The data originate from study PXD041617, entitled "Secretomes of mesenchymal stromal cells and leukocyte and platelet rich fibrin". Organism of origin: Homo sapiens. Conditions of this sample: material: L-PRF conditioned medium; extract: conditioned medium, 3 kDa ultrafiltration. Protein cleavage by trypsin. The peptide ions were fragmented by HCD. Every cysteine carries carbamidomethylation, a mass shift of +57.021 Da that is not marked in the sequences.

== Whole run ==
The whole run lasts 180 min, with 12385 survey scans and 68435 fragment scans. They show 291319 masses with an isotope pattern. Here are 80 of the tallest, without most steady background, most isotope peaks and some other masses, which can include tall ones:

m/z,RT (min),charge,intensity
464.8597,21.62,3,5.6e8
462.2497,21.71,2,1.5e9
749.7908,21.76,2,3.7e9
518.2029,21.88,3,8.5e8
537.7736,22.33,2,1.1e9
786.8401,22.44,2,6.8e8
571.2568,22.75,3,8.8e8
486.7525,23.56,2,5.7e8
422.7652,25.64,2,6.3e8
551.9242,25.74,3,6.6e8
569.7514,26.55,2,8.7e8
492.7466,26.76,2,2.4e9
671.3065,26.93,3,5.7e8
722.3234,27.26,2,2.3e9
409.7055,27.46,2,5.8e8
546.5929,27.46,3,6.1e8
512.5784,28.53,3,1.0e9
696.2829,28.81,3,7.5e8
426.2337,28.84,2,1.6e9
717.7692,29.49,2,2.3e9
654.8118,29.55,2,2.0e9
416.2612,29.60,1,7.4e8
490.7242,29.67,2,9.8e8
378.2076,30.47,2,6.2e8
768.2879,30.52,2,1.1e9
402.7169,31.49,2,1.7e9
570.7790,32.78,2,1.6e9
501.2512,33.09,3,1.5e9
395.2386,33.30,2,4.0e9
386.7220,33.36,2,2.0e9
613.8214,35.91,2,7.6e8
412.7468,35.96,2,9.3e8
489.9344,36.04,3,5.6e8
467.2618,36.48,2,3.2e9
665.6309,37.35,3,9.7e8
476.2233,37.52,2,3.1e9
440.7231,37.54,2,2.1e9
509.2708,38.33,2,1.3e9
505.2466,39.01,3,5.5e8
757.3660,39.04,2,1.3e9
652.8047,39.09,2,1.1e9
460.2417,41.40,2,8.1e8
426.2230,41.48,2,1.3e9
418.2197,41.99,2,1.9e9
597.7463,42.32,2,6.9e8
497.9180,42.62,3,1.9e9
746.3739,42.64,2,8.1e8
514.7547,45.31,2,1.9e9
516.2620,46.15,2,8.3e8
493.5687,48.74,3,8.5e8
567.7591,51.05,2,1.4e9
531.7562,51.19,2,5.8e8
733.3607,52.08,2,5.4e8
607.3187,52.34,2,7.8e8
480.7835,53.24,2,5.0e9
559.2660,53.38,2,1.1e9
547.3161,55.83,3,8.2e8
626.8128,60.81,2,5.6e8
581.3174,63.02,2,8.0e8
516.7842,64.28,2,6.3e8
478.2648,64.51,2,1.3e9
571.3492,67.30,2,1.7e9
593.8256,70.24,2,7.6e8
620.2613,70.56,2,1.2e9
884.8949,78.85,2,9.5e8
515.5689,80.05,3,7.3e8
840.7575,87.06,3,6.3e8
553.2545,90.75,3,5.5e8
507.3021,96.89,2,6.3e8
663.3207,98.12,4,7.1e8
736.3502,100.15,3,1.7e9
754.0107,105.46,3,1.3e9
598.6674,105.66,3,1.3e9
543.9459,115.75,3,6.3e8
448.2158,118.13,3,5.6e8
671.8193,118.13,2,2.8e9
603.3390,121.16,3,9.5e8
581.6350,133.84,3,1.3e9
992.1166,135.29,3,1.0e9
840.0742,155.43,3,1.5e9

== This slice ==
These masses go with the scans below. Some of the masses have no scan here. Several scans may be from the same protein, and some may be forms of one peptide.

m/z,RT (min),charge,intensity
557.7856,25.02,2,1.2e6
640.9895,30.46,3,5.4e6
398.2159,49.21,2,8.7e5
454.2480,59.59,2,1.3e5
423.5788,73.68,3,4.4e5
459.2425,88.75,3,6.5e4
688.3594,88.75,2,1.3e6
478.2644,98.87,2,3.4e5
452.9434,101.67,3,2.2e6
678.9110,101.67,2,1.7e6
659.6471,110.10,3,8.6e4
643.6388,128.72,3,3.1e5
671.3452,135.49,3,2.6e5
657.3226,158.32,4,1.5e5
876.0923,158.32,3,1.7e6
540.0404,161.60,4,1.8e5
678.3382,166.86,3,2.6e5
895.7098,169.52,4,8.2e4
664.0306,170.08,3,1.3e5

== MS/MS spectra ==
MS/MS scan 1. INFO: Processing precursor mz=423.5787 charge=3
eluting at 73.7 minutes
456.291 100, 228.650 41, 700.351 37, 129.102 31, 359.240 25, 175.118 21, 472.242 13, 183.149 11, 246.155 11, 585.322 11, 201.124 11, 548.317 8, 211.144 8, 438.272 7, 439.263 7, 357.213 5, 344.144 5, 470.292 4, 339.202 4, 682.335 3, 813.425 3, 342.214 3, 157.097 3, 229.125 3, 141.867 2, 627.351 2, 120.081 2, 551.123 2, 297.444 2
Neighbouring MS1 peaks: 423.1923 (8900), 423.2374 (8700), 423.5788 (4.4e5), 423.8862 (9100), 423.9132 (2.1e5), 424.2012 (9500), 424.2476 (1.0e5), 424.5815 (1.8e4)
Proposed sequence: DLKVEDIPLAR - 0.99
Fragment ions:
- y1, 175.118
- int IP-28, 183.149
- a2, 201.124
- int IP, 211.144
- y4^2, 228.650
- y2-17, 229.125
- y2, 246.155
- b3-18, 339.202
- y3-17, 342.214
- int VED, 344.144
- b3, 357.213
- y3, 359.240
- b4-18, 438.272
- y4, 456.291
- int KVED, 472.242
- b5, 585.322
- b6-18, 682.335
- b6, 700.351
- b7, 813.425

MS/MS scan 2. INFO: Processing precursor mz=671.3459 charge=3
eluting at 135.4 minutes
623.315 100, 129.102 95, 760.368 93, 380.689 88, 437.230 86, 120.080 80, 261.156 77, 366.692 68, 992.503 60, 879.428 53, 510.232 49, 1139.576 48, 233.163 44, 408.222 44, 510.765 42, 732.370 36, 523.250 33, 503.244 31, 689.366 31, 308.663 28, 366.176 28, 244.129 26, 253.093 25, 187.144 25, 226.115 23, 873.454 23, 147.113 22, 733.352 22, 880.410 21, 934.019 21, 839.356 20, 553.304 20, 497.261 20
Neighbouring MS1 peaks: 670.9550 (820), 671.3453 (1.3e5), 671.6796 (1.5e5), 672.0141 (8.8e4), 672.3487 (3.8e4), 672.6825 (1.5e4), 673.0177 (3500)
Proposed sequence: [Carbamyl]-TIHDLHLFIENIDFNK - 0.85
Fragment ions:
- imm. F, 120.080
- y1-18, 129.102
- y1, 147.113
- y2-17, 244.129
- int HD, 253.093
- y2, 261.156
- int IHD, 366.176
- y6-18^2, 366.692
- b6^2, 380.689
- y3, 408.222
- b7^2, 437.230
- b4, 510.232
- b8^2, 510.765
- y4, 523.250
- b5, 623.315
- y6-18, 732.370
- y6-17, 733.352
- b6, 760.368
- b7, 873.454
- y7, 879.428
- y8, 992.503
- y9, 1139.576

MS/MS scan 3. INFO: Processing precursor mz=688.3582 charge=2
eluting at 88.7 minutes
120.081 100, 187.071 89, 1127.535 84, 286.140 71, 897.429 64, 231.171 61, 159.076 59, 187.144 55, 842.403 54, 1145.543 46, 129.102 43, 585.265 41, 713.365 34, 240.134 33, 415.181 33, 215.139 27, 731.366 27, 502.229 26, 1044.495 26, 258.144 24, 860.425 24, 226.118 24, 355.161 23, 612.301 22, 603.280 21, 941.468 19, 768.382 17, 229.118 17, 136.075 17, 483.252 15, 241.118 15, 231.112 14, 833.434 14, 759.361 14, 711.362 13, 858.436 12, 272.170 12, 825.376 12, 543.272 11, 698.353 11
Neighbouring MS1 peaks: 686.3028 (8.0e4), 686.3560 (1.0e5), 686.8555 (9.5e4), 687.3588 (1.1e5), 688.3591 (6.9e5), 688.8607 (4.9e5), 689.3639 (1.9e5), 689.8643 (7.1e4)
Proposed sequence: DAVEKPQEFTIV - 0.99
Fragment ions:
- imm. F, 120.081
- a2, 159.076
- b2, 187.071
- int TI-28, 187.144
- int TI, 215.139
- int PQ, 226.118
- int VE, 229.118
- y2, 231.171
- a3, 258.144
- b3, 286.140
- int PQE, 355.161
- b4, 415.181
- int EKPQ, 483.252
- int PQEF, 502.229
- b5, 543.272
- int PQEFT, 603.280
- b7, 768.382
- y7, 833.434
- b8, 897.429
- b9, 1044.495
- b10-18, 1127.535
- b10, 1145.543

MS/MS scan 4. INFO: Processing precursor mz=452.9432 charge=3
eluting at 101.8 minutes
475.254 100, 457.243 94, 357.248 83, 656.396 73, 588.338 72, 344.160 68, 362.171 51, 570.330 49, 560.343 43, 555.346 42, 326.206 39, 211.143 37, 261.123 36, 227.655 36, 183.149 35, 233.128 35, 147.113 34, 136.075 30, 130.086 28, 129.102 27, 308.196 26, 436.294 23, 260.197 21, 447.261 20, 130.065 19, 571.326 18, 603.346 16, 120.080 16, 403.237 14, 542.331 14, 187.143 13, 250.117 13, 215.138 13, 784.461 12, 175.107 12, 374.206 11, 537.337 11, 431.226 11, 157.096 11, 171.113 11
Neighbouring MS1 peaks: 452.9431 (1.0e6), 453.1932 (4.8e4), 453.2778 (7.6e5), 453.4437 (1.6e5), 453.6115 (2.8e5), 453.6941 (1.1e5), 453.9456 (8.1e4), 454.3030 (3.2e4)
Proposed sequence: LPYTIITTPPLK - 0.98
Fragment ions:
- y1-18, 129.102
- y1-17, 130.086
- imm. Y, 136.075
- y1, 147.113
- a2, 183.149
- int TI-28, 187.143
- b2, 211.143
- int TI, 215.138
- y4^2, 227.655
- int PY-28, 233.128
- y2, 260.197
- int PY, 261.123
- int PPL, 308.196
- int PYT-18, 344.160
- y3, 357.248
- int PYT, 362.171
- b3, 374.206
- y4-18, 436.294
- a4, 447.261
- b4-18, 457.243
- b4, 475.254
- y5-18, 537.337
- y5, 555.346
- a5, 560.343
- b5-18, 570.330
- b5, 588.338
- y6, 656.396
- b7-18, 784.461

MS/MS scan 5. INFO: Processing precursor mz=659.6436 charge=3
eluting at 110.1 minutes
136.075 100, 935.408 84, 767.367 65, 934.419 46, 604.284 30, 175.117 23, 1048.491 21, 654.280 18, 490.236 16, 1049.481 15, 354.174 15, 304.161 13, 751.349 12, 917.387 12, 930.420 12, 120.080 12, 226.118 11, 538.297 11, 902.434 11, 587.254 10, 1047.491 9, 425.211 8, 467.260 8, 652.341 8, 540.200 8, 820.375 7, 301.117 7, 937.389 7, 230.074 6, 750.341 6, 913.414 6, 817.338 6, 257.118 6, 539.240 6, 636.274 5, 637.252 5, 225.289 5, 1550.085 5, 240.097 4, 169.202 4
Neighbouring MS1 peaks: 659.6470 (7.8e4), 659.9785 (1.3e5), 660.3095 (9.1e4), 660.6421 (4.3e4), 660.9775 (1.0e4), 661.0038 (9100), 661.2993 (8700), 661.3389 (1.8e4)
Proposed sequence: LPQQANDYLNS[Dehydrated]FNWER - 0.90
Fragment ions:
- imm. F, 120.080
- imm. Y, 136.075
- y1, 175.117
- int PQ, 226.118
- int ND, 230.074
- y2, 304.161
- int PQQ, 354.174
- int PQQA, 425.211
- b4, 467.260
- y3, 490.236
- b5, 538.297
- y4-17, 587.254
- y4, 604.284
- b6, 652.341
- int PQQAND, 654.280
- b7-17, 750.341
- y5, 751.349
- b7, 767.367
- y6, 820.375
- a8, 902.434
- b8-17, 913.414
- y7-17, 917.387
- b8, 930.420
- y7, 934.419
- y8, 1047.491

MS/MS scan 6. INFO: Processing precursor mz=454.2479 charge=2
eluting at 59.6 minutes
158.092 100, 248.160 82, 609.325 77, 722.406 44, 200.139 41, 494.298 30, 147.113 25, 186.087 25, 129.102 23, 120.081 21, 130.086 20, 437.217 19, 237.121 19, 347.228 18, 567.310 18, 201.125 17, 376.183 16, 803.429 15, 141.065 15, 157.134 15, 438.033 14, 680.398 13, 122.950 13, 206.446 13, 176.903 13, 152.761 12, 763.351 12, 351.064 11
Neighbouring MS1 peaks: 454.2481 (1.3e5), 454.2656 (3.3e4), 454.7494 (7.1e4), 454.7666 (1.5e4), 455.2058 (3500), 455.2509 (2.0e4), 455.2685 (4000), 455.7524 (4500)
Proposed sequence: NALDFVTK - 0.99
Fragment ions:
- imm. F, 120.081
- y1-18, 129.102
- y1-17, 130.086
- y1, 147.113
- a2, 158.092
- b2, 186.087
- int VT, 201.125
- y2, 248.160
- y3, 347.228
- y4, 494.298
- y5, 609.325
- y6, 722.406

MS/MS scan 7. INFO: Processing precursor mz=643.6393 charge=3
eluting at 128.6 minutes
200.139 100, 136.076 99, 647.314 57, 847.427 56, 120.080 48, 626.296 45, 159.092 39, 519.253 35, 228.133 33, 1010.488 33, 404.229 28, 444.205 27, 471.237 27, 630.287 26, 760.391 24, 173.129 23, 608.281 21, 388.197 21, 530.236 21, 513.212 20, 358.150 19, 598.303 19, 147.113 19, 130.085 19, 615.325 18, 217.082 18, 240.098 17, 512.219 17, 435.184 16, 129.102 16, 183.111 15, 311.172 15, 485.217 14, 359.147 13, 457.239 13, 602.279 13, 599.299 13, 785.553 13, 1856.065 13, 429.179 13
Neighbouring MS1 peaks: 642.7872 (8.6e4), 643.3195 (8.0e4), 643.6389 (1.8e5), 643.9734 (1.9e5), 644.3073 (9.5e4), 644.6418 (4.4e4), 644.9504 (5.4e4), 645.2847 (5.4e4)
Proposed sequence: NLTDFAEQYSIQDWAK - 0.99
Fragment ions:
- imm. F, 120.080
- y1-18, 129.102
- y1-17, 130.085
- imm. Y, 136.076
- y1, 147.113
- imm. W, 159.092
- a2, 200.139
- int TD, 217.082
- b2, 228.133
- b3-18, 311.172
- y3, 404.229
- int TDFA, 435.184
- b4, 444.205
- y4, 519.253
- y5-17, 630.287
- y5, 647.314
- y6, 760.391
- y7, 847.427
- y8, 1010.488

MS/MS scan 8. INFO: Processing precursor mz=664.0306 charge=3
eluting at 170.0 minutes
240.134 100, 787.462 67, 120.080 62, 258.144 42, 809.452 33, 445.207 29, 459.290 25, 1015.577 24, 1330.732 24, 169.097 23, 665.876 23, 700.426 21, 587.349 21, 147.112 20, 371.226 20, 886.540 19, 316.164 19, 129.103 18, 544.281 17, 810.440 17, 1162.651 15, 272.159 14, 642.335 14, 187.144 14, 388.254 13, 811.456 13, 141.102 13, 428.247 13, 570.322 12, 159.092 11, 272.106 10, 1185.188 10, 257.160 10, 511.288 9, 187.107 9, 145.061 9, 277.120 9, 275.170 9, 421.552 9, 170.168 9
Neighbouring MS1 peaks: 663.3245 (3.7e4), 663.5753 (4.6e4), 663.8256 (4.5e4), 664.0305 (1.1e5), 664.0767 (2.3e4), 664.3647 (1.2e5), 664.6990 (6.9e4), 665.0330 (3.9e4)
Proposed sequence: [Carbamyl]-TILGTMPAFEVSLQALQK - 0.90
Fragment ions:
- imm. F, 120.080
- y1-18, 129.103
- int PA-28, 141.102
- b1, 145.061
- y1, 147.112
- int PA, 169.097
- int VS, 187.107
- b2-18, 240.134
- y2-18, 257.160
- b2, 258.144
- int LGT, 272.159
- y2, 275.170
- int FE, 277.120
- int PAF, 316.164
- b3, 371.226
- y3, 388.254
- b4, 428.247
- int PAFE, 445.207
- y4, 459.290
- b5-18, 511.288
- y5-17, 570.322
- y5, 587.349
- b6-18, 642.335
- y12^2, 665.876
- y6, 700.426
- y7, 787.462
- y15^2, 810.440
- y8, 886.540
- y9, 1015.577
- y10, 1162.651
- y12, 1330.732

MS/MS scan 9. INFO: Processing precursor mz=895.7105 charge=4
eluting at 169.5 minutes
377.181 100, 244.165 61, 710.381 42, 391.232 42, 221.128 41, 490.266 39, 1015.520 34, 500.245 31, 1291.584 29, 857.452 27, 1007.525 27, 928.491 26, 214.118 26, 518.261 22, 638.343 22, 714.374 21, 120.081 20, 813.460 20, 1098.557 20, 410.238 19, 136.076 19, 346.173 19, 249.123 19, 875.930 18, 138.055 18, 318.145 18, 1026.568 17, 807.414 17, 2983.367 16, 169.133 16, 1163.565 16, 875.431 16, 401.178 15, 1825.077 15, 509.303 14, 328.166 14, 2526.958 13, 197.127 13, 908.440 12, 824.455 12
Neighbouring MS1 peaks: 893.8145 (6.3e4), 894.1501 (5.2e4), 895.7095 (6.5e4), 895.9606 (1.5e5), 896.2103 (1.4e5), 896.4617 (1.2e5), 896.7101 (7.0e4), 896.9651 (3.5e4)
Proposed sequence: TFQIPGYTVPVVNVEVSPFTIEM[Oxidation]SAFGYVFPK - 0.90
Fragment ions:
- imm. F, 120.081
- imm. Y, 136.076
- int VP-28, 169.133
- int VP, 197.127
- int VN, 214.118
- a2, 221.128
- y2, 244.165
- b2, 249.123
- int PGY, 318.145
- int PFT-18, 328.166
- int PFT, 346.173
- b3, 377.181
- y3, 391.232
- int PVVN, 410.238
- b4, 490.266
- int PVVNV, 509.303
- int PGYTV, 518.261
- y6, 710.381
- b7, 807.414
- y7, 857.452
- y15^2, 875.431
- y15^2+i, 875.930
- b8, 908.440
- y8, 928.491
- b9, 1007.525
- y9, 1015.520
- y10-64, 1098.557
- y11, 1291.584

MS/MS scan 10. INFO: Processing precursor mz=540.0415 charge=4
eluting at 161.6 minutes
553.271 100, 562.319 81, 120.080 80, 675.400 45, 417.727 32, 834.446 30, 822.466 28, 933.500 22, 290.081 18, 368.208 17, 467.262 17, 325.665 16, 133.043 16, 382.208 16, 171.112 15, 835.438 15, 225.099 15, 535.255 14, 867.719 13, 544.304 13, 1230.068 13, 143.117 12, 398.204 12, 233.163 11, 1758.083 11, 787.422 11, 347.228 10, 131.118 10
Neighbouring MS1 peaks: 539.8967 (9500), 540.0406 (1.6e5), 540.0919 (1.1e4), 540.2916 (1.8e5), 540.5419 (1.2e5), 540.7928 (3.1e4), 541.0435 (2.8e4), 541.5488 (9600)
Proposed sequence: HSITNPLAVLCEFISQSIK - 0.99
Fragment ions:
- imm. F, 120.080
- imm. C(cam), 133.043
- int AV-28, 143.117
- int AV, 171.112
- b2, 225.099
- int CE, 290.081
- b6^2, 325.665
- y3, 347.228
- b7^2, 382.208
- b8^2, 417.727
- b9^2, 467.262
- b5-18, 535.255
- y5-18, 544.304
- b5, 553.271
- y5, 562.319
- y6, 675.400
- y7, 822.466
- b8, 834.446
- b9, 933.500

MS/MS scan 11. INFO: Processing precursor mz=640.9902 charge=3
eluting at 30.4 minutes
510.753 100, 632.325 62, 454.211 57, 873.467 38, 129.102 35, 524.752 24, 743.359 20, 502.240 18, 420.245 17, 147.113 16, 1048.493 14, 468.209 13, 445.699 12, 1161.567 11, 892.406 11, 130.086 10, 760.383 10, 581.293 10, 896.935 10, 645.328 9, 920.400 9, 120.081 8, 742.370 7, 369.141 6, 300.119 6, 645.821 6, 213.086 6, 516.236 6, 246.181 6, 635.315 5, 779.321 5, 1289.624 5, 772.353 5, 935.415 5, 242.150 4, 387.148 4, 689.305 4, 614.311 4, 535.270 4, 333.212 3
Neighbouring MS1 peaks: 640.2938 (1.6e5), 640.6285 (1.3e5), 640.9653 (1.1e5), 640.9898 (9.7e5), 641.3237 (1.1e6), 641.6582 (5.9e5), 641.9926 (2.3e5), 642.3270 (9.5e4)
Proposed sequence: unknown

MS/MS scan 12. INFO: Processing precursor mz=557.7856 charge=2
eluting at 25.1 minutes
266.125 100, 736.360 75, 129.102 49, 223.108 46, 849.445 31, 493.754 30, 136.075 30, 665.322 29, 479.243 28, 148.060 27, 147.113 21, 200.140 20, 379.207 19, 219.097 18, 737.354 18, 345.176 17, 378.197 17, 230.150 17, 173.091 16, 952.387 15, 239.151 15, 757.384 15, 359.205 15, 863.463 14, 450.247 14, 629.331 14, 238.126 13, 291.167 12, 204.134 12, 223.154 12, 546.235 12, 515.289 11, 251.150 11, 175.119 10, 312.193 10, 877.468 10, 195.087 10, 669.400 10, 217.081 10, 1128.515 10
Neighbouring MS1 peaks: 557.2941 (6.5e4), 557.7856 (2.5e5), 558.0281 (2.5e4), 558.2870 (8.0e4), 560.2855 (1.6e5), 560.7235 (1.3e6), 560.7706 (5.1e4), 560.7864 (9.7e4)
Proposed sequence: AGHIAWTSSGK - 0.99
Fragment ions:
- y1-18, 129.102
- y1, 147.113
- int GH, 195.087
- y2, 204.134
- int HI-28, 223.154
- a3, 238.126
- int HI, 251.150
- b3, 266.125
- y3, 291.167
- y4, 378.197
- b4, 379.207
- b5, 450.247
- y5, 479.243
- y9^2, 493.754
- y6, 665.322
- y7, 736.360
- y8, 849.445

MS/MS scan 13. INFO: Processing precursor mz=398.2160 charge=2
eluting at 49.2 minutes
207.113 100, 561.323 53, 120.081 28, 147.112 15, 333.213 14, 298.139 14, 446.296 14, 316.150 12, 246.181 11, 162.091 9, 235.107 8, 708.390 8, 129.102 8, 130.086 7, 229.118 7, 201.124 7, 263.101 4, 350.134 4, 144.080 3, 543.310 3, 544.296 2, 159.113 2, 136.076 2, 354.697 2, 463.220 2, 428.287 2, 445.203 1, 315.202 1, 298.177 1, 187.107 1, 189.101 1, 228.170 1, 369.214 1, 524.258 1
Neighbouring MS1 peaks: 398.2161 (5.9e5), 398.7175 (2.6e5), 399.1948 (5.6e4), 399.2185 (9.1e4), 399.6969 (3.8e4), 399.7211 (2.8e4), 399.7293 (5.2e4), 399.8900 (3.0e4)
Proposed sequence: SFDLSVK - 0.99
Fragment ions:
- imm. F, 120.081
- y1-18, 129.102
- y1-17, 130.086
- y1, 147.112
- int SV-28, 159.113
- int SV, 187.107
- int LS, 201.124
- a2, 207.113
- y2-18, 228.170
- int DL, 229.118
- b2, 235.107
- y2, 246.181
- int FD, 263.101
- int DLS-18, 298.139
- y3-18, 315.202
- int DLS, 316.150
- y3, 333.213
- b3, 350.134
- y6^2, 354.697
- y4-18, 428.287
- b4-18, 445.203
- y4, 446.296
- b4, 463.220
- y5-18, 543.310
- y5-17, 544.296
- y5, 561.323
- y6, 708.390

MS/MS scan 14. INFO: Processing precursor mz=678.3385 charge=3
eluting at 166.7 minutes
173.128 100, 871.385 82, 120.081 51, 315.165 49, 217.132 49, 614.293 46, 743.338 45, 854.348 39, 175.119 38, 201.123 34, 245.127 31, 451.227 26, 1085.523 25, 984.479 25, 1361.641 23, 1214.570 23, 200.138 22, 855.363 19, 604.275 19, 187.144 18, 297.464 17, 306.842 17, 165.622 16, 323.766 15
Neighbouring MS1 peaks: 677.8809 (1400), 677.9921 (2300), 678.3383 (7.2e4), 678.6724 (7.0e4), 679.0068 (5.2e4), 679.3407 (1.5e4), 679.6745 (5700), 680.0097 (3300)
Proposed sequence: SINLPFFETLQEYFER - 0.99
Fragment ions:
- imm. F, 120.081
- a2, 173.128
- y1, 175.119
- b2, 201.123
- int PF-28, 217.132
- int PF, 245.127
- b3, 315.165
- y3, 451.227
- y4, 614.293
- y5, 743.338
- y6, 871.385
- y7, 984.479
- y8, 1085.523
- y9, 1214.570
- y10, 1361.641

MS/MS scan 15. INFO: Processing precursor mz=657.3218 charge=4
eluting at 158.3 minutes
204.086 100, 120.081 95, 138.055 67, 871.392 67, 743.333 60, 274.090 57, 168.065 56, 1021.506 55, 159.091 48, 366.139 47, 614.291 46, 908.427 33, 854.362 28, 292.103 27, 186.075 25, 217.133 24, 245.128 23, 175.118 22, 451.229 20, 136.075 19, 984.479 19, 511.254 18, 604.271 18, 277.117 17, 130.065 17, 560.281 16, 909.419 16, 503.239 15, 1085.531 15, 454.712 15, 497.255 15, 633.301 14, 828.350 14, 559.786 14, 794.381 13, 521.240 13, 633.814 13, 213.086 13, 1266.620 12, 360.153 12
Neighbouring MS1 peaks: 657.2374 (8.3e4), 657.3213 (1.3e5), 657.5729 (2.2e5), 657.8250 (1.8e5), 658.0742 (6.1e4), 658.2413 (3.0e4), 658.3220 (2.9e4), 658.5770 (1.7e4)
Relative to scan 14, the neutral mass is about 593.26 Da heavier. Shared peaks include scan 14's y1, y3, y4, y5, y6, y7 and y8. Moved by the same mass: scan 14's b2 to 794.381 (b7 here), b3 to 908.427 (b8 here).
Proposed sequence: NQDVHSINLPFFETLQEYFER - 0.99
Fragment ions:
- imm. F, 120.081
- imm. Y, 136.075
- y1, 175.118
- int PF-28, 217.133
- int PF, 245.128
- int FE, 277.117
- y3, 451.229
- b8^2, 454.712
- b9^2, 511.254
- int PFFE, 521.240
- b10^2, 559.786
- y4, 614.291
- y5, 743.333
- b7, 794.381
- y6-17, 854.362
- y6, 871.392
- b8, 908.427
- y7, 984.479
- b9, 1021.506
- y8, 1085.531

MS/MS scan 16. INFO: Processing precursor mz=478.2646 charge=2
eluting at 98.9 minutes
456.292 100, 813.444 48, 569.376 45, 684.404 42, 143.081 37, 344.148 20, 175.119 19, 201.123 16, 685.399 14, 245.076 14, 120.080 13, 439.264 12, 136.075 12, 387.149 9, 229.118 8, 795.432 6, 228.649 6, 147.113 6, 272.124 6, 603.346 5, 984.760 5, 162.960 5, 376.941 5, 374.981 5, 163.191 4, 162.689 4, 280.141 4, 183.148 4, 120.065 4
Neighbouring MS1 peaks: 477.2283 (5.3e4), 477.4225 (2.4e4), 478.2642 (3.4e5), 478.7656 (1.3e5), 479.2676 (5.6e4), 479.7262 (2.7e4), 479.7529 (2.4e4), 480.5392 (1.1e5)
Against scan 1, this peptide measures about 313.20 Da lighter. Recurring here: scan 1's y1, y4 and y4^2. Shifted by that mass: that scan's b5 to 272.124 (b2 here), b6 to 387.149 (b3 here).
Proposed sequence: [Carbamyl]-VEDIPLAR - 0.85
Fragment ions:
- b1, 143.081
- y1, 175.119
- int DI-28, 201.123
- y4^2, 228.649
- int DI, 229.118
- int ED, 245.076
- b2, 272.124
- b3, 387.149
- y4-17, 439.264
- y4, 456.292
- y5, 569.376
- y6, 684.404
- y7-18, 795.432
- y7, 813.444

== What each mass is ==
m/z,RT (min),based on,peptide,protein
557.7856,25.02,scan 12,AGHIAWTSSGK,APOB
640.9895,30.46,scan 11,not assigned,-
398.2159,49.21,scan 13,SFDLSVK,APOB
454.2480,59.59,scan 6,NALDFVTK,APOB
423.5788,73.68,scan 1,DLKVEDIPLAR,APOB
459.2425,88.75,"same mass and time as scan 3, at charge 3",DAVEKPQEFTIV,APOB
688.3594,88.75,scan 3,DAVEKPQEFTIV,APOB
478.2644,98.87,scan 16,[Carbamyl]-VEDIPLAR,APOB
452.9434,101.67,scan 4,LPYTIITTPPLK,APOB
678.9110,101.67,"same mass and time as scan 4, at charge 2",LPYTIITTPPLK,APOB
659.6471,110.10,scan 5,LPQQANDYLNS[Dehydrated]FNWER,APOB
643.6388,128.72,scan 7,NLTDFAEQYSIQDWAK,APOB
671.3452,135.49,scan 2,[Carbamyl]-TIHDLHLFIENIDFNK,APOB
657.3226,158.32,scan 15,NQDVHSINLPFFETLQEYFER,APOB
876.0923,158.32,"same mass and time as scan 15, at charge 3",NQDVHSINLPFFETLQEYFER,APOB
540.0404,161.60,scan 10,HSITNPLAVLCEFISQSIK,APOB
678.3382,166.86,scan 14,SINLPFFETLQEYFER,APOB
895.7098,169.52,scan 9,TFQIPGYTVPVVNVEVSPFTIEM[Oxidation]SAFGYVFPK,APOB
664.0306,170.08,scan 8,[Carbamyl]-TILGTMPAFEVSLQALQK,APOB

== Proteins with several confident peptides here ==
- Scans 1, 2, 3, 4, 5, 6, 7, 8, 9, 10, 12, 13, 14, 15 and 16: 15 peptides of Apolipoprotein B-100 (APOB, P04114). These scans cover residues 2044-2055, 2063-2083, 2118-2133, 2225-2240, 2560-2575, 2592-2609, 2695-2705, 2916-2926, 3137-3148, 3168-3174, 3184-3202, 3214-3221 and 3245-3276 of its 4563 residues.